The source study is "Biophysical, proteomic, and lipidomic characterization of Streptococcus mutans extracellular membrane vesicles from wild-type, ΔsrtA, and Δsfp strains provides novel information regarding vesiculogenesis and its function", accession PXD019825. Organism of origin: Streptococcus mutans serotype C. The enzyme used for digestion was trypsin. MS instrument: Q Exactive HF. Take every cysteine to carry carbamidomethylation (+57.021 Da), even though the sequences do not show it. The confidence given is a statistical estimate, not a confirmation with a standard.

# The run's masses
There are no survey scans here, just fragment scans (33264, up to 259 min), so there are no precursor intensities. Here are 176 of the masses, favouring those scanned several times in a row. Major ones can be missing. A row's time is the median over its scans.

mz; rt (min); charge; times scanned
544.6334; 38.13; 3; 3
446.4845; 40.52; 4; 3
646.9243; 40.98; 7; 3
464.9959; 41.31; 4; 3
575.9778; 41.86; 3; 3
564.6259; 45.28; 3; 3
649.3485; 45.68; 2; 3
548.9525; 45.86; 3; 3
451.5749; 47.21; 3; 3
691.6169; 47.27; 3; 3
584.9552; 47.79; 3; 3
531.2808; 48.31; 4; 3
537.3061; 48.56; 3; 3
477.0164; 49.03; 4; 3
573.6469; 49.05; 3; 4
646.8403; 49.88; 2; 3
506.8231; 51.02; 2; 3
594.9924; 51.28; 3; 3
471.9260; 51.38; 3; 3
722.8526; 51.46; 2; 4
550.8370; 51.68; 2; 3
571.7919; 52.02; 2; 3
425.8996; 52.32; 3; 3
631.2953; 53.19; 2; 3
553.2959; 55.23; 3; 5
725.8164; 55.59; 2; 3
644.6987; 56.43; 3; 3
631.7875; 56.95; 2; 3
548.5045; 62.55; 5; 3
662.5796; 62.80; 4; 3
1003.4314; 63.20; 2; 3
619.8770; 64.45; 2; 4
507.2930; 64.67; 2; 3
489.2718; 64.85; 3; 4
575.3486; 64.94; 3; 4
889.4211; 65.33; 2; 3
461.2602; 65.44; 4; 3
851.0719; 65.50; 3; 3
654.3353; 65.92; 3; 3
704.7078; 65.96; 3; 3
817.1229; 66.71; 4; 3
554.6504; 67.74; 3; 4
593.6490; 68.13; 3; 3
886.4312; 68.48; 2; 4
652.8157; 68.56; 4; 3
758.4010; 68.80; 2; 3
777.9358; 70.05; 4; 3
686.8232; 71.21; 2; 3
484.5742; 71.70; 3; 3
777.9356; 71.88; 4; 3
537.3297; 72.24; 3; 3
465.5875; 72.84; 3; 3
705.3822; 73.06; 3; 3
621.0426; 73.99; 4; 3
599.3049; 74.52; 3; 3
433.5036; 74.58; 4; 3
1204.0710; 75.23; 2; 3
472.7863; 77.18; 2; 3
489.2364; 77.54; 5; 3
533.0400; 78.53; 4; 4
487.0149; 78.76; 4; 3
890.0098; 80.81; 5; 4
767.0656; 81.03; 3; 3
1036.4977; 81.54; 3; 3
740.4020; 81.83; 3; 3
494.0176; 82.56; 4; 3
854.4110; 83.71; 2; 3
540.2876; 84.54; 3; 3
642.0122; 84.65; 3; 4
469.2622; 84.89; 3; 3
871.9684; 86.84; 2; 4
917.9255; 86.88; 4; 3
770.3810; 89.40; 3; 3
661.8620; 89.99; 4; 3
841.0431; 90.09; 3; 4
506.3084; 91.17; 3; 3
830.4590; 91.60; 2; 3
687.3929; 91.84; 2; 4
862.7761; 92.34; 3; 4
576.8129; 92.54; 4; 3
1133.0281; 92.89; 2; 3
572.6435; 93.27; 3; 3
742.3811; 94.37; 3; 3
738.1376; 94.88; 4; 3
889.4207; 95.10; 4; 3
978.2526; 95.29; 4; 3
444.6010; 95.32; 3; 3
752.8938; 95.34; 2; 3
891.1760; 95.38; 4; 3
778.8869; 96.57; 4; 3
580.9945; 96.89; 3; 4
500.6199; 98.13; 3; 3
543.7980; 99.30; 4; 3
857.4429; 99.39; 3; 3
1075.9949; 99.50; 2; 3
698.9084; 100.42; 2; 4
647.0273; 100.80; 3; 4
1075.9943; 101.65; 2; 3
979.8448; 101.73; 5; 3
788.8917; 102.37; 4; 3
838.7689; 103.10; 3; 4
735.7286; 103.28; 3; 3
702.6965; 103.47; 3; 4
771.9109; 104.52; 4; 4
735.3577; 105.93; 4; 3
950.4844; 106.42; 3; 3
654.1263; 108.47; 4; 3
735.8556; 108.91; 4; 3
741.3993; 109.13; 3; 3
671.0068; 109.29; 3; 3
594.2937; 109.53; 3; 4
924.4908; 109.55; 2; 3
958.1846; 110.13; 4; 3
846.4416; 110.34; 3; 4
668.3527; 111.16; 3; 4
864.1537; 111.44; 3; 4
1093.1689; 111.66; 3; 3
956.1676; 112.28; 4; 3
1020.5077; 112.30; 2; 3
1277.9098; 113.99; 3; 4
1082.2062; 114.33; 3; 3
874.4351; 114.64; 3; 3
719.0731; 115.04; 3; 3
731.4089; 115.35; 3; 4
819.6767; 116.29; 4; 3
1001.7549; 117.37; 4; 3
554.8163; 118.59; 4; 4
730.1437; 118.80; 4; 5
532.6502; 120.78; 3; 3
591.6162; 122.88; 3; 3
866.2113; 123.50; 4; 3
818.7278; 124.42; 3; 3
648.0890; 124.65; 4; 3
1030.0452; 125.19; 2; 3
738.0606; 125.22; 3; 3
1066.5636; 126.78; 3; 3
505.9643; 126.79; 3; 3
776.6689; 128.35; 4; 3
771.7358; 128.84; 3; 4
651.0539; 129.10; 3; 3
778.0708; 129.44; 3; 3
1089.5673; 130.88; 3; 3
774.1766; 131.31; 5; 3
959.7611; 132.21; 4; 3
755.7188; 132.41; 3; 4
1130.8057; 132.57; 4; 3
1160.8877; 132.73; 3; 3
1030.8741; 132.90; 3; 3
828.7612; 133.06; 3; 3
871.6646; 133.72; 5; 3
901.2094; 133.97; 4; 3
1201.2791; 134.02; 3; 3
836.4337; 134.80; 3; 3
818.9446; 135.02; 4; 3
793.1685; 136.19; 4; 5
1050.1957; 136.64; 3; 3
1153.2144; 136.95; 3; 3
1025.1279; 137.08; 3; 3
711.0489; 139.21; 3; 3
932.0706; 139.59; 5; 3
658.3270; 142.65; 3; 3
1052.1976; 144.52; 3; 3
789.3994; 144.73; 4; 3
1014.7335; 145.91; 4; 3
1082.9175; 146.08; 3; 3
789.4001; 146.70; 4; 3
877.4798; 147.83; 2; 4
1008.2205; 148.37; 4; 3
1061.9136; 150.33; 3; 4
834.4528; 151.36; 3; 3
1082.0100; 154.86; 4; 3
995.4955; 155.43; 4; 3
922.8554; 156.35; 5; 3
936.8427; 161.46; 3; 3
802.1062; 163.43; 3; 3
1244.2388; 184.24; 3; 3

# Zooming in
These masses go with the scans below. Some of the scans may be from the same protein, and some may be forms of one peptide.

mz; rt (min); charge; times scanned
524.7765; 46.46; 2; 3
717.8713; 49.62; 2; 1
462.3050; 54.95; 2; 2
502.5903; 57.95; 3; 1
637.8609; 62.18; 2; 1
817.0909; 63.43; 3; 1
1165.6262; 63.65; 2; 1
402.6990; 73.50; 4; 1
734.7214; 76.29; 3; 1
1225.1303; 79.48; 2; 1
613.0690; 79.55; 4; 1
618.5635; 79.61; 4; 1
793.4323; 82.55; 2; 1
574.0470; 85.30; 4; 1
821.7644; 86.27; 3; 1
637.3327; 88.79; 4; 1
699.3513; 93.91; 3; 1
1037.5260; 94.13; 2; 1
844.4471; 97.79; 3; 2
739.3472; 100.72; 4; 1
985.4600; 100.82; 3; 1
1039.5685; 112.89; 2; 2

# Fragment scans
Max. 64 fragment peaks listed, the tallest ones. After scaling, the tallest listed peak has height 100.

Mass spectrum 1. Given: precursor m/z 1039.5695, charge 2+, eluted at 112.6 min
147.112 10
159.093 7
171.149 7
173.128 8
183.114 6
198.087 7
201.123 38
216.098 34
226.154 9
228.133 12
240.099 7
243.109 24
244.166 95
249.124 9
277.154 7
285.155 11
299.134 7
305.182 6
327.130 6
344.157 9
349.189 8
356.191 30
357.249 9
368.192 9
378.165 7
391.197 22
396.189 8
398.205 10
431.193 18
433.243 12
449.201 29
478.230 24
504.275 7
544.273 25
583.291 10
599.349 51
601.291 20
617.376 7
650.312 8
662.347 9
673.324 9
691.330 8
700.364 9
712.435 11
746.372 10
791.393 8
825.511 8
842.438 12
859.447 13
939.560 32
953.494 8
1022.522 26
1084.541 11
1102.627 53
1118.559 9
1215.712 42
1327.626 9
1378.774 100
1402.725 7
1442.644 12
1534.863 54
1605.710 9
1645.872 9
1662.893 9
Peak annotations: 147.112 -> y1 | 173.128 -> a2 | 183.114 -> b2-H2O | 198.087 -> internal SQ-H2O | 201.123 -> b2 | 216.098 -> internal SQ | 226.154 -> y2-H2O | 228.133 -> internal NL | 243.109 -> internal NQ | 244.166 -> y2 | 277.154 -> internal YL | 285.155 -> internal QGV | 344.157 -> internal SQQ | 356.191 -> internal INQ | 357.249 -> y3 | 391.197 -> internal LYN | 398.205 -> b4-H2O | 433.243 -> internal GVYL | 544.273 -> b5 | 599.349 -> y5 | 601.291 -> b6 | 700.364 -> b7 | 712.435 -> y6 | 825.511 -> y7 | 939.560 -> y8 | 1102.627 -> y9 | 1215.712 -> y10 | 1378.774 -> y11 | 1534.863 -> y13
Call: VTSQQGVYLYNLINQIPK - very high, 99%

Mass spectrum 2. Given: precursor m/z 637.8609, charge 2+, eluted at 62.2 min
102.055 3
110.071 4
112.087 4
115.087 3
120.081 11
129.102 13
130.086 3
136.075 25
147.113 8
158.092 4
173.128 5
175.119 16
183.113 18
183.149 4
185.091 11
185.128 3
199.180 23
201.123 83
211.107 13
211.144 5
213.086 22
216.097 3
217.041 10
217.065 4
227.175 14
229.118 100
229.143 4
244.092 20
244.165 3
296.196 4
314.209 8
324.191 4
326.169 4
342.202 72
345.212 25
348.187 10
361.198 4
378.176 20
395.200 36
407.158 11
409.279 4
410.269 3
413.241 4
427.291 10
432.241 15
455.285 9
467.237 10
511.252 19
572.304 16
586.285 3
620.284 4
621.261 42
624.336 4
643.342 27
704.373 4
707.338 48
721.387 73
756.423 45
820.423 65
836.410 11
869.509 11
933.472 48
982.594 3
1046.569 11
Peak annotations: 129.102 -> y1-H2O | 130.086 -> y1-NH3 | 147.113 -> y1 | 185.091 -> internal SP | 185.128 -> internal IA | 199.180 -> internal LI-CO | 201.123 -> a2 | 211.107 -> b2-H2O | 227.175 -> internal LI | 229.118 -> b2 | 314.209 -> a3 | 324.191 -> b3-H2O | 342.202 -> b3 | 345.212 -> y3 | 427.291 -> a4 | 432.241 -> y4 | 455.285 -> b4 | 572.304 -> y11-H2O 2+ | 643.342 -> y7-CH4SO | 707.338 -> y7 | 756.423 -> y8-CH4SO | 820.423 -> y8 | 869.509 -> y9-CH4SO | 982.594 -> y10-CH4SO
Call: IDLIIAGM(ox)SPTK - high, 90%
Probably mixed in: EVLPDPLYNSK, charge 2, m/z 637.83; its peaks: 348.187 -> y3 | 511.252 -> y4 | 624.336 -> y5 | 721.387 -> y6 | 836.410 -> y7 | 933.472 -> y8

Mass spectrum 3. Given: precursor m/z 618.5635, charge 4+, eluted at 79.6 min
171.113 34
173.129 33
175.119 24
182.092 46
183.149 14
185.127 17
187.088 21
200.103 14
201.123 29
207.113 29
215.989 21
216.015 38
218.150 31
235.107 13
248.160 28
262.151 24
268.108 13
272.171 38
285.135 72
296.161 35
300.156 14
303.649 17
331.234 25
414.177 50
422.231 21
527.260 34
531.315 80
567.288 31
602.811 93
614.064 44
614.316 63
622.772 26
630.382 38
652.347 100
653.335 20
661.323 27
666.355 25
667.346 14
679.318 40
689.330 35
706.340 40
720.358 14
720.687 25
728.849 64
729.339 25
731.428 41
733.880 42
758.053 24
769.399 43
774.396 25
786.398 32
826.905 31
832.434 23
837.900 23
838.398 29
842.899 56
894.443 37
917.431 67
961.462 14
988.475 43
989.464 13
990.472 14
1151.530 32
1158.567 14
Peak annotations: 173.129 -> internal LS-CO | 182.092 -> b2-H2O | 185.127 -> internal AL | 200.103 -> b2 | 201.123 -> internal LS | 207.113 -> internal AY-CO | 235.107 -> internal AY | 248.160 -> y2 | 296.161 -> b3-NH3 | 567.288 -> b6-H2O | 602.811 -> y11 2+ | 614.064 -> p-H2O 4+ | 614.316 -> p-NH3 4+ | 652.347 -> y12 2+ | 666.355 -> b7-H2O | 667.346 -> b7-NH3 | 720.358 -> y20 3+ | 720.687 -> y20 3+ M+1 | 733.880 -> y13 2+ | 758.053 -> y21 3+ | 769.399 -> y14 2+ | 832.434 -> y8 | 837.900 -> y15 2+ | 838.398 -> y15 2+ M+1 | 894.443 -> y16 2+ | 917.431 -> b9-NH3 | 988.475 -> b10-NH3 | 1151.530 -> b11-NH3
Call: QALASNVIDAYVSERPEALSSTK and a sodium ion in place of a proton (+21.982 Da), position not fixed by the fragments - high, 90%

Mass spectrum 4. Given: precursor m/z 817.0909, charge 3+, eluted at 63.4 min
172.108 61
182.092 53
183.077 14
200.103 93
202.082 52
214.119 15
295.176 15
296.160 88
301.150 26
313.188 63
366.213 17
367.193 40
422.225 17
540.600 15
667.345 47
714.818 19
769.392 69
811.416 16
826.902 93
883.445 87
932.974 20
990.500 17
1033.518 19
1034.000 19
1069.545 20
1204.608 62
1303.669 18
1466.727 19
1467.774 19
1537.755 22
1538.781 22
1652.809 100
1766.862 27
Relative to scan 3, the neutral mass is about 21.97 Da lighter. Shared peaks include scan 3's b2 and y14 2+. Shifted by that mass, divided by the ion's charge: that scan's y15 2+ to 826.902, y16 2+ to 883.445.
Peak annotations: 172.108 -> a2 | 182.092 -> b2-H2O | 183.077 -> b2-NH3 | 200.103 -> b2 | 202.082 -> internal SN | 214.119 -> internal NV | 295.176 -> b3-H2O | 296.160 -> b3-NH3 | 301.150 -> internal SNV | 313.188 -> b3 | 366.213 -> b4-H2O | 367.193 -> b4-NH3 | 422.225 -> y4 | 667.345 -> b7-NH3 | 769.392 -> y14 2+ | 811.416 -> p-NH3 3+ | 826.902 -> y15 2+ | 883.445 -> y16 2+ | 932.974 -> y17 2+ | 1033.518 -> y19 2+ | 1204.608 -> y11 | 1303.669 -> y12 | 1466.727 -> y13 | 1537.755 -> y14 | 1652.809 -> y15
Call: QALASNVIDAYVSERPEALSSTK - very high, 99%

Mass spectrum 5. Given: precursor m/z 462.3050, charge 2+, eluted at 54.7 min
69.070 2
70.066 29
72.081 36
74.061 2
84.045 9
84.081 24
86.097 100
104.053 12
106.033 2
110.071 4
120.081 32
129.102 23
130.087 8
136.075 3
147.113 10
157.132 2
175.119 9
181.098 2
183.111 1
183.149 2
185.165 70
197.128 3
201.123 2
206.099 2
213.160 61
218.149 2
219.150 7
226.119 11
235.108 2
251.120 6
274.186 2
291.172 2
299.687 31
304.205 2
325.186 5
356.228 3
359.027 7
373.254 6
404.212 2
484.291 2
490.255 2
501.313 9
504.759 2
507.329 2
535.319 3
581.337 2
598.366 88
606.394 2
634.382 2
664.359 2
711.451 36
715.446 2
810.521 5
Peak annotations: 70.066 -> imm(P) | 72.081 -> imm(V) | 84.045 -> imm(Q-NH3) | 86.097 -> imm(L/I) | 175.119 -> y1 | 185.165 -> a2 | 213.160 -> b2 | 226.119 -> internal PQ | 274.186 -> y2 | 291.172 -> y5-NH3 2+ | 299.687 -> y5 2+ | 325.186 -> internal PQV | 356.228 -> y6 2+ | 373.254 -> y3 | 484.291 -> y4-NH3 | 501.313 -> y4 | 581.337 -> y5-NH3 | 598.366 -> y5 | 711.451 -> y6 | 810.521 -> y7
Call: IVLPQVVR - very high, 99%

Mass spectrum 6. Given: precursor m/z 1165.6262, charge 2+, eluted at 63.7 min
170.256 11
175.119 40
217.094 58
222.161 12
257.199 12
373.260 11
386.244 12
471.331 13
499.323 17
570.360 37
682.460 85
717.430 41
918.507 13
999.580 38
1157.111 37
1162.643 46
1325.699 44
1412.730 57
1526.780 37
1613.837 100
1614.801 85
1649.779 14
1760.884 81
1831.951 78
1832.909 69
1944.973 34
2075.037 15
Peak annotations: 175.119 -> y1 | 257.199 -> b2 | 373.260 -> y3 | 386.244 -> b3 | 471.331 -> a4 | 499.323 -> b4 | 570.360 -> b5 | 682.460 -> y6 | 717.430 -> b6 | 918.507 -> b8 | 999.580 -> y9 | 1157.111 -> p-NH3 2+ | 1162.643 -> y10 | 1325.699 -> y11 | 1412.730 -> y12 | 1526.780 -> y13 | 1613.837 -> y14 | 1760.884 -> y15 | 1831.951 -> y16 | 1944.973 -> y17
Call: KKEIAFSNSYYTSEPVLVVR - very high, 99%

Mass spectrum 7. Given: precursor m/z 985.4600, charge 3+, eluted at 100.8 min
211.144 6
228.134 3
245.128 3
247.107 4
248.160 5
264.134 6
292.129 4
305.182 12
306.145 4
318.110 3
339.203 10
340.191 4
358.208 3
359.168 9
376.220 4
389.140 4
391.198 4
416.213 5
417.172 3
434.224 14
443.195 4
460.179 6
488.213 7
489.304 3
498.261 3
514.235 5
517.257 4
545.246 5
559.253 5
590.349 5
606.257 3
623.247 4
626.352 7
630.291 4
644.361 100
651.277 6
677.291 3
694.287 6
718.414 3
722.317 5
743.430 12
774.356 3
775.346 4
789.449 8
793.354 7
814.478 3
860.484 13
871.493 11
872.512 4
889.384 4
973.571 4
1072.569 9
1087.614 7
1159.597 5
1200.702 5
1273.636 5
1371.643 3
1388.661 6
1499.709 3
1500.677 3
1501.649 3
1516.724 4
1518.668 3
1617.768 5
Peak annotations: 211.144 -> internal PI | 228.134 -> internal GAV | 245.128 -> internal PF | 248.160 -> y2 | 305.182 -> y3 | 306.145 -> internal AAY | 318.110 -> internal GME | 359.168 -> internal PFN | 416.213 -> y4-H2O | 434.224 -> y4 | 488.213 -> b5 | 545.246 -> internal PFNW | 559.253 -> b6 | 626.352 -> y6-H2O | 644.361 -> y6 | 722.317 -> b7 | 743.430 -> y7 | 774.356 -> internal PFNWTQ | 775.346 -> b8-H2O | 793.354 -> b8 | 871.493 -> y9 | 1072.569 -> y11 | 1159.597 -> y12 | 1273.636 -> y13 | 1371.643 -> y14-NH3 | 1388.661 -> y14 | 1499.709 -> y15-NH3 | 1516.724 -> y15 | 1617.768 -> y16
Call: VGMEAAYAPFNWTQDNSSNGAVPIEGTK - very high, 99%
Probably mixed in: QYVNYMNAQLGIHQTYNTATSPLQLNLAAQTIQTK, charge 4, m/z 985.00; its peaks: 292.129 -> b2 | 376.220 -> y3 | 391.198 -> b3 | 489.304 -> y4 | 590.349 -> y5 | 718.414 -> y6 | 789.449 -> y7 | 860.484 -> y8 | 973.571 -> y9 | 1087.614 -> y10

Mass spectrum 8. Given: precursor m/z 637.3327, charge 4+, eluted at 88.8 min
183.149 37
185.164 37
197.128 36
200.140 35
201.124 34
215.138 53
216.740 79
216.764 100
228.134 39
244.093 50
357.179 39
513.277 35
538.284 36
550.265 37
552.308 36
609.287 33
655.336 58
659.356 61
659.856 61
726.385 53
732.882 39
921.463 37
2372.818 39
Peak annotations: 215.138 -> a2 | 609.287 -> y5 | 655.336 -> b6 | 659.356 -> y11 2+ | 659.856 -> y11 2+ M+1 | 726.385 -> b7 | 732.882 -> y12 2+
Call: IEQVNAALDQFPLKEQISLM(ox)DK - low, 60%; something unlisted - low, 40%

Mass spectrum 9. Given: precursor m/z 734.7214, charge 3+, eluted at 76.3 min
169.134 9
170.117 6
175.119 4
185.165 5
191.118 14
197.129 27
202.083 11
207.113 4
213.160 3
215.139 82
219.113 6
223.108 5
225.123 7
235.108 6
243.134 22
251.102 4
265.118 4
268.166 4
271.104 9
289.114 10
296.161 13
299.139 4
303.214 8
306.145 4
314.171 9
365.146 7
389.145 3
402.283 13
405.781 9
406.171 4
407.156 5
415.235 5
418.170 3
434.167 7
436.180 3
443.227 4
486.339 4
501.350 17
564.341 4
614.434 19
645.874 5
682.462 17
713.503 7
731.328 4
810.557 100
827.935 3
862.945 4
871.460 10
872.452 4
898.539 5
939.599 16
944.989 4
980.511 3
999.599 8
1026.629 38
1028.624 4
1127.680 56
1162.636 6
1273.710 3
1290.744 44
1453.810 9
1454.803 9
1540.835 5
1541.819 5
Peak annotations: 169.134 -> internal PV-CO | 185.165 -> internal VL-CO | 191.118 -> internal AF-CO | 197.129 -> internal PV | 202.083 -> internal SN | 207.113 -> internal FS-CO | 213.160 -> internal VL | 215.139 -> a2 | 219.113 -> internal AF | 223.108 -> internal SY-CO | 225.123 -> b2-H2O | 235.108 -> internal FS | 243.134 -> b2 | 251.102 -> internal SY | 265.118 -> internal YT | 271.104 -> internal SNS-H2O | 289.114 -> internal SNS | 296.161 -> b3-H2O | 303.214 -> y2 | 306.145 -> internal AFS | 314.171 -> b3 | 365.146 -> internal NSY | 402.283 -> y3 | 405.781 -> y7 2+ | 436.180 -> internal FSNS | 443.227 -> b4-H2O | 501.350 -> y4 | 564.341 -> y10 2+ | 614.434 -> y5 | 645.874 -> y11 2+ | 713.503 -> y6 | 810.557 -> y7 | 862.945 -> y15-NH3 2+ | 871.460 -> y15 2+ | 939.599 -> y8 | 944.989 -> y16 2+ | 980.511 -> y17 2+ | 1026.629 -> y9 | 1127.680 -> y10 | 1273.710 -> y11-NH3 | 1290.744 -> y11 | 1453.810 -> y12 | 1454.803 -> y12 M+1 | 1540.835 -> y13
Call: EIAFSNSYYTSEPVLVVRK - very high, 99%

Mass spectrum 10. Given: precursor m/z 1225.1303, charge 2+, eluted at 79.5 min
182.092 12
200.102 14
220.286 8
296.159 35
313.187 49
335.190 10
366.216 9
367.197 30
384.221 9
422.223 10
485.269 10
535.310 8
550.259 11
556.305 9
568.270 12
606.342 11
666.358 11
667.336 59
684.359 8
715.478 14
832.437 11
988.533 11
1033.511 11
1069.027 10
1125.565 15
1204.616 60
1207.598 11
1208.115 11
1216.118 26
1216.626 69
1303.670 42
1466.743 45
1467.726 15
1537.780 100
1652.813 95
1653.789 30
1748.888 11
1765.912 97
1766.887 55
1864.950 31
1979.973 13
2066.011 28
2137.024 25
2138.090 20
The same neutral mass as scan 4, in a different charge state, but 16 min later. The peaks in common include that scan's b3, y4, y11, y12, y13, y14, y15 and y19 2+.
Peak annotations: 182.092 -> b2-H2O | 200.102 -> b2 | 296.159 -> b3-NH3 | 313.187 -> b3 | 335.190 -> y3 | 366.216 -> b4-H2O | 367.197 -> b4-NH3 | 384.221 -> b4 | 422.223 -> y4 | 535.310 -> y5 | 568.270 -> b6-NH3 | 606.342 -> y6 | 666.358 -> b7-H2O | 667.336 -> b7-NH3 | 684.359 -> b7 | 832.437 -> y8 | 988.533 -> y9 | 1033.511 -> y19 2+ | 1069.027 -> y20 2+ | 1125.565 -> y21 2+ | 1204.616 -> y11 | 1216.118 -> p-H2O 2+ | 1216.626 -> p-NH3 2+ | 1303.670 -> y12 | 1466.743 -> y13 | 1537.780 -> y14 | 1652.813 -> y15 | 1748.888 -> y16-NH3 | 1765.912 -> y16 | 1864.950 -> y17 | 2066.011 -> y19 | 2137.024 -> y20
Call: QALASNVIDAYVSERPEALSSTK - very high, 99%

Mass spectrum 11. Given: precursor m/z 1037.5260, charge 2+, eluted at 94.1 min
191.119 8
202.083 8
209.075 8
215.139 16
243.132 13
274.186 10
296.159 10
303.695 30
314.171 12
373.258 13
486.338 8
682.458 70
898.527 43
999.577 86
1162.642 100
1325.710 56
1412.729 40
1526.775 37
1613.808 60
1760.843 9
Compared with scan 9, the neutral mass is about 128.10 Da lighter. Recurring here: scan 9's b2 and b3. Moved by the same mass: that scan's y3 to 274.186 (y2 here), y5 to 486.338 (y4 here), y7 to 682.458 (y6 here), y9 to 898.527 (y8 here), y10 to 999.577 (y9 here).
Peak annotations: 202.083 -> internal SN | 215.139 -> a2 | 243.132 -> b2 | 274.186 -> y2 | 296.159 -> b3-H2O | 314.171 -> b3 | 373.258 -> y3 | 486.338 -> y4 | 682.458 -> y6 | 898.527 -> y8 | 999.577 -> y9 | 1162.642 -> y10 | 1325.710 -> y11 | 1412.729 -> y12 | 1526.775 -> y13 | 1613.808 -> y14
Call: EIAFSNSYYTSEPVLVVR - very high, 99%

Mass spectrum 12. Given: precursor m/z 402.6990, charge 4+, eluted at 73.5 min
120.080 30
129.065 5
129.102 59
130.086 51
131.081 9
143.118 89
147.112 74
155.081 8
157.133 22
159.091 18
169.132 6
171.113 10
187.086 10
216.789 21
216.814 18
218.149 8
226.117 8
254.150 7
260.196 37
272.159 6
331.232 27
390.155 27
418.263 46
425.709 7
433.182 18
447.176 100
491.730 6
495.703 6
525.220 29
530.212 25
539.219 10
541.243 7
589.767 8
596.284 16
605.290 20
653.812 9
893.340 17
Peak annotations: none made
Call: none found

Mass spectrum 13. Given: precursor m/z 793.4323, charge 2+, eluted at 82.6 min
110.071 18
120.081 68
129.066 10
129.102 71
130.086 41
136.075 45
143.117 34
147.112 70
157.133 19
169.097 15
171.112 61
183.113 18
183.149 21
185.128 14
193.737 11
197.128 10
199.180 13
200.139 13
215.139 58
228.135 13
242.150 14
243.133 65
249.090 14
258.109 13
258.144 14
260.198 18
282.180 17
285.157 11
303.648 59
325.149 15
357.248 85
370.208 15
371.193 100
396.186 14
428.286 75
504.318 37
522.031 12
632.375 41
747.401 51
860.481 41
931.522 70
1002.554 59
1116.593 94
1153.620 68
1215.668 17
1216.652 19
Peak annotations: 120.081 -> imm(F) | 129.102 -> y1-H2O | 130.086 -> y1-NH3 | 147.112 -> y1 | 157.133 -> internal AL-CO | 185.128 -> internal AL | 200.139 -> internal QV-CO | 215.139 -> a2 | 228.135 -> internal QV | 243.133 -> b2 | 258.109 -> internal EQ | 260.198 -> y2 | 285.157 -> internal VNA | 357.248 -> y3 | 370.208 -> internal NAAL | 371.193 -> b3 | 504.318 -> y4 | 632.375 -> y5 | 747.401 -> y6 | 860.481 -> y7 | 931.522 -> y8 | 1002.554 -> y9 | 1116.593 -> y10 | 1215.668 -> y11
Call: IEQVNAALDQFPLK - very high, 99%

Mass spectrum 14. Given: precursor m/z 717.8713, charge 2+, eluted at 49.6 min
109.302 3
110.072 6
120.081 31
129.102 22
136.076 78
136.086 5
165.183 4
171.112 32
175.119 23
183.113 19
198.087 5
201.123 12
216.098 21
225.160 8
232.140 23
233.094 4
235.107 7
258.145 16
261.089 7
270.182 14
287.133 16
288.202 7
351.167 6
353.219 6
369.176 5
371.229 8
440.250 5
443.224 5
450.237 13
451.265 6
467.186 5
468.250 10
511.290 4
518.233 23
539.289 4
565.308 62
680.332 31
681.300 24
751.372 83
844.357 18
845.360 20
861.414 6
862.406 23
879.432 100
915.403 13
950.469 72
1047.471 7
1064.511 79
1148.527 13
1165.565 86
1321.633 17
Peak annotations: 136.076 -> imm(Y) | 171.112 -> b2 | 175.119 -> y1 | 183.113 -> internal VT-H2O | 198.087 -> internal TN-H2O | 201.123 -> internal VT | 216.098 -> internal TN | 258.145 -> internal GVT | 270.182 -> b3 | 287.133 -> internal TNA | 288.202 -> y2 | 353.219 -> b4-H2O | 371.229 -> b4 | 451.265 -> y3 | 468.250 -> b5-NH3 | 565.308 -> y4 | 680.332 -> y5 | 751.372 -> y6 | 861.414 -> y7-H2O | 862.406 -> y7-NH3 | 879.432 -> y7 | 950.469 -> y8 | 1064.511 -> y9 | 1148.527 -> y10-NH3 | 1165.565 -> y10
Call: IGVTNAQADNYLR - very high, 99%

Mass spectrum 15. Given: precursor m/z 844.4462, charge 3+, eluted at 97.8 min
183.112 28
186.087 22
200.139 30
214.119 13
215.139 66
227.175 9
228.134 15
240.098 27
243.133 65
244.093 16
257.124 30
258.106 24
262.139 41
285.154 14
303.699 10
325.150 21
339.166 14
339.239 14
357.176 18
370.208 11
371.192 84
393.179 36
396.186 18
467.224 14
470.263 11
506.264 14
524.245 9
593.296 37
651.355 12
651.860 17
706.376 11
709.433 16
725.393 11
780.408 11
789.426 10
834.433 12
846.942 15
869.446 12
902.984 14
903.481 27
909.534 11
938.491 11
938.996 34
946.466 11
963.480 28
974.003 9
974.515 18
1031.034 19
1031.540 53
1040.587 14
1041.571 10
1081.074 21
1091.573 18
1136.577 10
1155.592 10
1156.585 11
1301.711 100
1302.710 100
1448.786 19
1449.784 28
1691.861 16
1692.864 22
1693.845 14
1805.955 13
Peak annotations: 186.087 -> internal NA | 200.139 -> internal QV-CO | 214.119 -> internal VN | 215.139 -> a2 | 228.134 -> internal QV | 240.098 -> internal EQ-H2O | 243.133 -> b2 | 244.093 -> internal DQ | 257.124 -> internal NAA | 258.106 -> internal EQ | 262.139 -> y2 | 285.154 -> internal VNA | 339.166 -> internal EQV-H2O | 339.239 -> internal PLK | 357.176 -> internal EQV | 370.208 -> internal NAAL | 371.192 -> b3 | 393.179 -> y3 | 470.263 -> b4 | 506.264 -> y4 | 593.296 -> y5 | 651.355 -> y11 2+ | 651.860 -> y11 2+ M+1 | 706.376 -> y6 | 780.408 -> y13-NH3 2+ | 834.433 -> y7 | 902.984 -> y15 2+ | 903.481 -> y15 2+ M+1 | 938.491 -> y16 2+ | 938.996 -> y16 2+ M+1 | 963.480 -> y8 | 1031.034 -> y18 2+ | 1031.540 -> y18 2+ M+1 | 1091.573 -> y9 | 1301.711 -> y11 | 1302.710 -> y11 M+1 | 1448.786 -> y12 | 1449.784 -> y12 M+1 | 1691.861 -> y14 | 1692.864 -> y14 M+1
Call: IEQVNAALDQFPLKEQISLMDK with an M+1 precursor - moderate, 80%; IEQVNAALDQ(deam)FPLKEQISLMDK - very low, 5%; something unlisted - very low, 15%

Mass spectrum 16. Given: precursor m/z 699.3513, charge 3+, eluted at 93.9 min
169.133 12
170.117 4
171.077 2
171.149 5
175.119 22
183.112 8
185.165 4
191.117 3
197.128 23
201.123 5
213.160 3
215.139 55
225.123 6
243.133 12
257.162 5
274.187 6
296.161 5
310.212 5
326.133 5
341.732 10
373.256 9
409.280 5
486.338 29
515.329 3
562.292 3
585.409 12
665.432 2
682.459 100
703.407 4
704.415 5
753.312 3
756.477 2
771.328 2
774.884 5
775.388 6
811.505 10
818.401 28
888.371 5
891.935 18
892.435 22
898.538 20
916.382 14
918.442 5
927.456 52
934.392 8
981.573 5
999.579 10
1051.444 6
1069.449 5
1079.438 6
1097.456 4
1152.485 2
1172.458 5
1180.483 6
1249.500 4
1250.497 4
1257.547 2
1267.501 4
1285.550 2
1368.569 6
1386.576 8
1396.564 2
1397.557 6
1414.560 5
Peak annotations: none made
Call: no peptide assigned

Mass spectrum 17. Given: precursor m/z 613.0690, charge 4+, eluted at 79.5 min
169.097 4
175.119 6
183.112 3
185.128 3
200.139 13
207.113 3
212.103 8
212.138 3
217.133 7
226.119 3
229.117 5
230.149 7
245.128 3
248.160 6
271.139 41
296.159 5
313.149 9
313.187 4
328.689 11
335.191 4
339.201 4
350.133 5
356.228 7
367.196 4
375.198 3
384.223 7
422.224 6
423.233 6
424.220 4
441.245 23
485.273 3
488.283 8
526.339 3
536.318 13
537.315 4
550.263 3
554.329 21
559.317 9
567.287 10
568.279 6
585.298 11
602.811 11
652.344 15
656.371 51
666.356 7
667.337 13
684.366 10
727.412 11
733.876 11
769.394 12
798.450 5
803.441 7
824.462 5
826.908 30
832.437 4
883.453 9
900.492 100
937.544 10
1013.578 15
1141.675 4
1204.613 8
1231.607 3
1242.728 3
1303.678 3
The same neutral mass as scan 10, at another charge and at about the same time. Shared peaks include that scan's b3, b4, b7, y3, y4, y8, y11 and y12.
Peak annotations: 230.149 -> y2-H2O | 248.160 -> y2 | 296.159 -> b3-NH3 | 313.187 -> b3 | 335.191 -> y3 | 350.133 -> internal DAY | 356.228 -> a4 | 367.196 -> b4-NH3 | 384.223 -> b4 | 422.224 -> y4 | 567.287 -> b6-H2O | 585.298 -> b6 | 602.811 -> y11 2+ | 652.344 -> y12 2+ | 666.356 -> b7-H2O | 667.337 -> b7-NH3 | 684.366 -> b7 | 733.876 -> y13 2+ | 769.394 -> y14 2+ | 826.908 -> y15 2+ | 832.437 -> y8 | 883.453 -> y16 2+ | 1204.613 -> y11 | 1303.678 -> y12
Call: QALASNVIDAYVSERPEALSSTK - very high, 99%
Probably mixed in: GVNIPNTKIPFPALAER, charge 3, m/z 613.02; its peaks: 175.119 -> y1 | 271.139 -> b3 | 375.198 -> y3 | 488.283 -> y4 | 559.317 -> y5 | 656.371 -> y6 | 803.441 -> y7 | 824.462 -> b8 | 900.492 -> y8 | 937.544 -> b9 | 1013.578 -> y9 | 1141.675 -> y10

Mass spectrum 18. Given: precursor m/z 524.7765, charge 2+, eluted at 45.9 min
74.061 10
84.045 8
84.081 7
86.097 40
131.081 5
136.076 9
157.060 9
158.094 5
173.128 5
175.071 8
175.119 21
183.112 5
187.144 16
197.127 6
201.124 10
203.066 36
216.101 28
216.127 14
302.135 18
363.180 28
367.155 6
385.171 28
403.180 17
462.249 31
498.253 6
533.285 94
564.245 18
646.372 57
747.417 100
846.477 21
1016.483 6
Peak annotations: 74.061 -> imm(T) | 86.097 -> imm(L/I) | 158.094 -> y1-NH3 | 173.128 -> internal VT-CO | 175.071 -> a2 | 175.119 -> y1 | 183.112 -> internal VT-H2O | 201.124 -> internal VT | 203.066 -> b2 | 302.135 -> b3 | 363.180 -> y3 | 385.171 -> b4-H2O | 403.180 -> b4 | 462.249 -> y4 | 498.253 -> b5-H2O | 533.285 -> y5 | 646.372 -> y6 | 747.417 -> y7 | 846.477 -> y8
Call: SDVTIAVGMR - very high, 99%

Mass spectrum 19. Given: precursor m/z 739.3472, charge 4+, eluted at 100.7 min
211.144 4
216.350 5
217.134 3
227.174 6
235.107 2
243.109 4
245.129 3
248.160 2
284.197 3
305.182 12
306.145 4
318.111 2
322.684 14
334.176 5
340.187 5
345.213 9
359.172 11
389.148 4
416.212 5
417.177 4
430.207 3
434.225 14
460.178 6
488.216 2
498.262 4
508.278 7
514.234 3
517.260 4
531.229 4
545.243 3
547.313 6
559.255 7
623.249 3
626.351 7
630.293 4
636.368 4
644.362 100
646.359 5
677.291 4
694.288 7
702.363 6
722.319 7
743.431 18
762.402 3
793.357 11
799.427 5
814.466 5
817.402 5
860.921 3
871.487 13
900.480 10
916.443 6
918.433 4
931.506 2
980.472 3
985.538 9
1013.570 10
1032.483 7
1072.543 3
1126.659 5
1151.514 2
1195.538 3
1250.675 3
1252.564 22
Same neutral mass as scan 7, at another charge and at about the same time. Shared peaks include that scan's b7, b8, y2, y3, y4, y6, y7 and y9.
Peak annotations: 211.144 -> internal PI | 217.134 -> internal PF-CO | 235.107 -> internal AY | 243.109 -> internal NGA | 245.129 -> internal PF | 248.160 -> y2 | 305.182 -> y3 | 306.145 -> internal AAY | 318.111 -> internal GME | 322.684 -> y6 2+ | 340.187 -> internal PIE | 359.172 -> internal PFN | 389.148 -> internal GMEA | 416.212 -> y4-H2O | 417.177 -> b4 | 430.207 -> internal APFN | 434.225 -> y4 | 488.216 -> b5 | 547.313 -> y5 | 559.255 -> b6 | 626.351 -> y6-H2O | 644.362 -> y6 | 722.319 -> b7 | 743.431 -> y7 | 793.357 -> b8 | 814.466 -> y8 | 871.487 -> y9 | 985.538 -> y10 | 1151.514 -> b11
Call: VGMEAAYAPFNWTQDNSSNGAVPIEGTK - very high, 99%
Probably mixed in: LGYVSLEFAQQSNDDYLLTYKYPTK, charge 4, m/z 739.87; its peaks: 334.176 -> b3 | 345.213 -> y3 | 508.278 -> y4 | 636.368 -> y5 | 762.402 -> b7 | 900.480 -> y7 | 1013.570 -> y8

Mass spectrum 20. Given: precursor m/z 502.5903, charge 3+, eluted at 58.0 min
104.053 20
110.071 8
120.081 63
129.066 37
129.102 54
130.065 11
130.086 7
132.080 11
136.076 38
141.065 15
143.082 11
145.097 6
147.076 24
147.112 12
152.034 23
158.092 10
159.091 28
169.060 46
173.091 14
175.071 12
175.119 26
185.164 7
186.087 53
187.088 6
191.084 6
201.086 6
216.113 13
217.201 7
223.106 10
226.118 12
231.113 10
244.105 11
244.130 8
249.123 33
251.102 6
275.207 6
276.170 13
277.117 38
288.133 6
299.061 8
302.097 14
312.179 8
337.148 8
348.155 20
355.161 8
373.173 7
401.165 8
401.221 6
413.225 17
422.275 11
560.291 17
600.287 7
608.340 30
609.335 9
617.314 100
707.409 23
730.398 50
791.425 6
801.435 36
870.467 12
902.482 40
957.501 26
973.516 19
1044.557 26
Peak annotations: 110.071 -> imm(H) | 120.081 -> imm(F) | 143.082 -> internal AA | 145.097 -> internal AT-CO | 158.092 -> a2 | 169.060 -> b2-NH3 | 173.091 -> internal AT | 175.119 -> y1 | 186.087 -> b2 | 201.086 -> internal EA | 226.118 -> internal AAT-H2O | 231.113 -> internal FT-H2O | 244.130 -> internal AAT | 249.123 -> internal FT | 277.117 -> internal FE | 312.179 -> y2 | 348.155 -> internal FEA | 373.173 -> internal EAAT | 401.221 -> y7 2+ | 413.225 -> y3 | 560.291 -> y4 | 600.287 -> y5-NH3 | 617.314 -> y5 | 730.398 -> y6 | 801.435 -> y7 | 902.482 -> y8 | 973.516 -> y9 | 1044.557 -> y10
Call: GQFEAATALGFTHR - very high, 99%

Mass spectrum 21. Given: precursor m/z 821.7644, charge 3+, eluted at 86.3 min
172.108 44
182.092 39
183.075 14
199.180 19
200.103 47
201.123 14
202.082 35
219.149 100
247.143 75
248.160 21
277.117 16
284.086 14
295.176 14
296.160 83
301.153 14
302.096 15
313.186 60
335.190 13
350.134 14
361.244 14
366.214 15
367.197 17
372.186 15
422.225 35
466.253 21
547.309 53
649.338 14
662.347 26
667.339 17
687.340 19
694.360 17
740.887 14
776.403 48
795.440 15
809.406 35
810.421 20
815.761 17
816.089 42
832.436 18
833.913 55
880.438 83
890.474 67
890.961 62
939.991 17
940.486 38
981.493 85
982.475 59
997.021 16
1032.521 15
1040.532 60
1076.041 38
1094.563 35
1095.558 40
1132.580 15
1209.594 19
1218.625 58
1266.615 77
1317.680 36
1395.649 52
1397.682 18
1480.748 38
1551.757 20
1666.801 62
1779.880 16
Compared with scan 4, the neutral mass is about 14.02 Da heavier. Recurring here: scan 4's b2, b3 and y4. Moved by the same mass, divided by the ion's charge: scan 4's y11 to 1218.625, y12 to 1317.680, y13 to 1480.748, y14 2+ to 776.403, y15 to 1666.801.
Peak annotations: 172.108 -> a2 | 182.092 -> b2-H2O | 183.075 -> b2-NH3 | 200.103 -> b2 | 201.123 -> internal LS | 202.082 -> internal SN | 248.160 -> y2 | 295.176 -> b3-H2O | 296.160 -> b3-NH3 | 313.186 -> b3 | 335.190 -> y3 | 350.134 -> internal DAY | 366.214 -> b4-H2O | 367.197 -> b4-NH3 | 372.186 -> internal ASNV | 422.225 -> y4 | 667.339 -> b7-NH3 | 740.887 -> y13 2+ | 776.403 -> y14 2+ | 815.761 -> p-H2O 3+ | 816.089 -> p-NH3 3+ | 832.436 -> y8 | 833.913 -> y15 2+ | 890.474 -> y16 2+ | 939.991 -> y17 2+ | 997.021 -> y18 2+ | 1040.532 -> y19 2+ | 1076.041 -> y20 2+ | 1132.580 -> y21 2+ | 1218.625 -> y11 | 1317.680 -> y12 | 1480.748 -> y13 | 1666.801 -> y15 | 1779.880 -> y16
Call: QALASNVIDAYVSE(me)RPEALSSTK - moderate, 70%; QALASNVIDAYVSER(me)PEALSSTK - very low, 15%; something unlisted - very low, 15%

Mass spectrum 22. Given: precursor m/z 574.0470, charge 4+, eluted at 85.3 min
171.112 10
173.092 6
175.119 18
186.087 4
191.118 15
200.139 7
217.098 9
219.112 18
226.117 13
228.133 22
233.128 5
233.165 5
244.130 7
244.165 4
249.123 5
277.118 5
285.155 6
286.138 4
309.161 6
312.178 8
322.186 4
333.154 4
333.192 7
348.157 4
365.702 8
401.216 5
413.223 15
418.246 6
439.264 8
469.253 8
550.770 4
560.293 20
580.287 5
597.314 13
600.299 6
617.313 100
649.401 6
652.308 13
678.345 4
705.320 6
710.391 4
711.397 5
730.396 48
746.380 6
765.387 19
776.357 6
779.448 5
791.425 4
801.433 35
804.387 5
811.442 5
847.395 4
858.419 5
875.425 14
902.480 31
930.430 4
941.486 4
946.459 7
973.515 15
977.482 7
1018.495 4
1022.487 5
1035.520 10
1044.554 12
Compared with scan 20, the neutral mass is about 787.41 Da heavier. The peaks in common include scan 20's y3, y4, y5, y6, y7, y7 2+, y8 and y10. Shifted by that mass: scan 20's b2 to 973.515 (b10 here).
Peak annotations: 171.112 -> internal GI | 173.092 -> internal AT | 175.119 -> y1 | 186.087 -> internal GQ | 191.118 -> internal FA-CO | 200.139 -> a3 | 219.112 -> internal FA | 228.133 -> b3 | 244.130 -> internal DK | 249.123 -> internal FT | 277.118 -> internal FE | 286.138 -> internal AVD | 309.161 -> y5 2+ | 312.178 -> y2 | 333.154 -> internal GQF | 348.157 -> internal FEA | 365.702 -> y6 2+ | 401.216 -> y7 2+ | 413.223 -> y3 | 560.293 -> y4 | 617.313 -> y5 | 730.396 -> y6 | 801.433 -> y7 | 902.480 -> y8 | 973.515 -> b10 | 1044.554 -> y10
Call: GGIFAVDKGQFEAATALGFTHR - very high, 99%
Probably mixed in: KPNVPIEETLQFFR, charge 3, m/z 573.32; its peaks: 322.186 -> y2 | 439.264 -> b4 | 469.253 -> y3 | 597.314 -> y4 | 649.401 -> b6 | 710.391 -> y5 | 811.442 -> y6

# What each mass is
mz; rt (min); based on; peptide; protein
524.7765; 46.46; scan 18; SDVTIAVGMR; ABC transporter substrate-binding protein/permease (A0AAX1K1S9)
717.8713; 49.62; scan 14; IGVTNAQADNYLR; ABC transporter substrate-binding protein/permease (A0AAX1K1S9)
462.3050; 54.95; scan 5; IVLPQVVR; ABC transporter substrate-binding protein/permease (A0AAX1K1S9)
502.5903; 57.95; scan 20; GQFEAATALGFTHR; ABC transporter substrate-binding protein/permease (A0AAX1K1S9)
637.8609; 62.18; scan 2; IDLIIAGM(ox)SPTK; ABC transporter substrate-binding protein/permease (A0AAX1K1S9)
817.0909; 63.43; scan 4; QALASNVIDAYVSERPEALSSTK; ABC transporter substrate-binding protein/permease (A0AAX1K1S9)
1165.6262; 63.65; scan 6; KKEIAFSNSYYTSEPVLVVR; ABC transporter substrate-binding protein/permease (A0AAX1K1S9)
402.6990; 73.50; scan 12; unlabelled; -
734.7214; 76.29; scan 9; EIAFSNSYYTSEPVLVVRK; ABC transporter substrate-binding protein/permease (A0AAX1K1S9)
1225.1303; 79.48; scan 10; QALASNVIDAYVSERPEALSSTK; ABC transporter substrate-binding protein/permease (A0AAX1K1S9)
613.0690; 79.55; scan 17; QALASNVIDAYVSERPEALSSTK; ABC transporter substrate-binding protein/permease (A0AAX1K1S9)
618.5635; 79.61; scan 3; QALASNVIDAYVSERPEALSSTK with a sodium ion in place of a proton (+21.982 Da); the site is not settled; ABC transporter substrate-binding protein/permease (A0AAX1K1S9)
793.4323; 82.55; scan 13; IEQVNAALDQFPLK; ABC transporter substrate-binding protein/permease (A0AAX1K1S9)
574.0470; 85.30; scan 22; GGIFAVDKGQFEAATALGFTHR; ABC transporter substrate-binding protein/permease (A0AAX1K1S9)
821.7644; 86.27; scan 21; QALASNVIDAYVSE(me)RPEALSSTK (site uncertain); ABC transporter substrate-binding protein/permease (A0AAX1K1S9)
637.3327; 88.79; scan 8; IEQVNAALDQFPLKEQISLM(ox)DK (uncertain); ABC transporter substrate-binding protein/permease (A0AAX1K1S9), if the peptide is right
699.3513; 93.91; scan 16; unlabelled; -
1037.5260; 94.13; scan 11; EIAFSNSYYTSEPVLVVR; ABC transporter substrate-binding protein/permease (A0AAX1K1S9)
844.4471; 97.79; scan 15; IEQVNAALDQFPLKEQISLMDK with an M+1 precursor (uncertain); ABC transporter substrate-binding protein/permease (A0AAX1K1S9)
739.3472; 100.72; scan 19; VGMEAAYAPFNWTQDNSSNGAVPIEGTK; ABC transporter substrate-binding protein/permease (A0AAX1K1S9)
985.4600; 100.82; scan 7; VGMEAAYAPFNWTQDNSSNGAVPIEGTK; ABC transporter substrate-binding protein/permease (A0AAX1K1S9)
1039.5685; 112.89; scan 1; VTSQQGVYLYNLINQIPK; ABC transporter substrate-binding protein/permease (A0AAX1K1S9)

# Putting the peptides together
- Scans 1, 2, 3, 4, 5, 6, 7, 9, 10, 11, 13, 14, 15, 17, 18, 19, 20, 21 and 22: 14 peptides of ABC transporter substrate-binding protein/permease (IGS65_006610, A0AAX1K1S9). These scans cover residues 17-57, 98-109, 112-132, 150-167, 182-204, 223-232, 238-259, 399-420 and 426-433 of its 517 residues. Scan 8 may belong here too.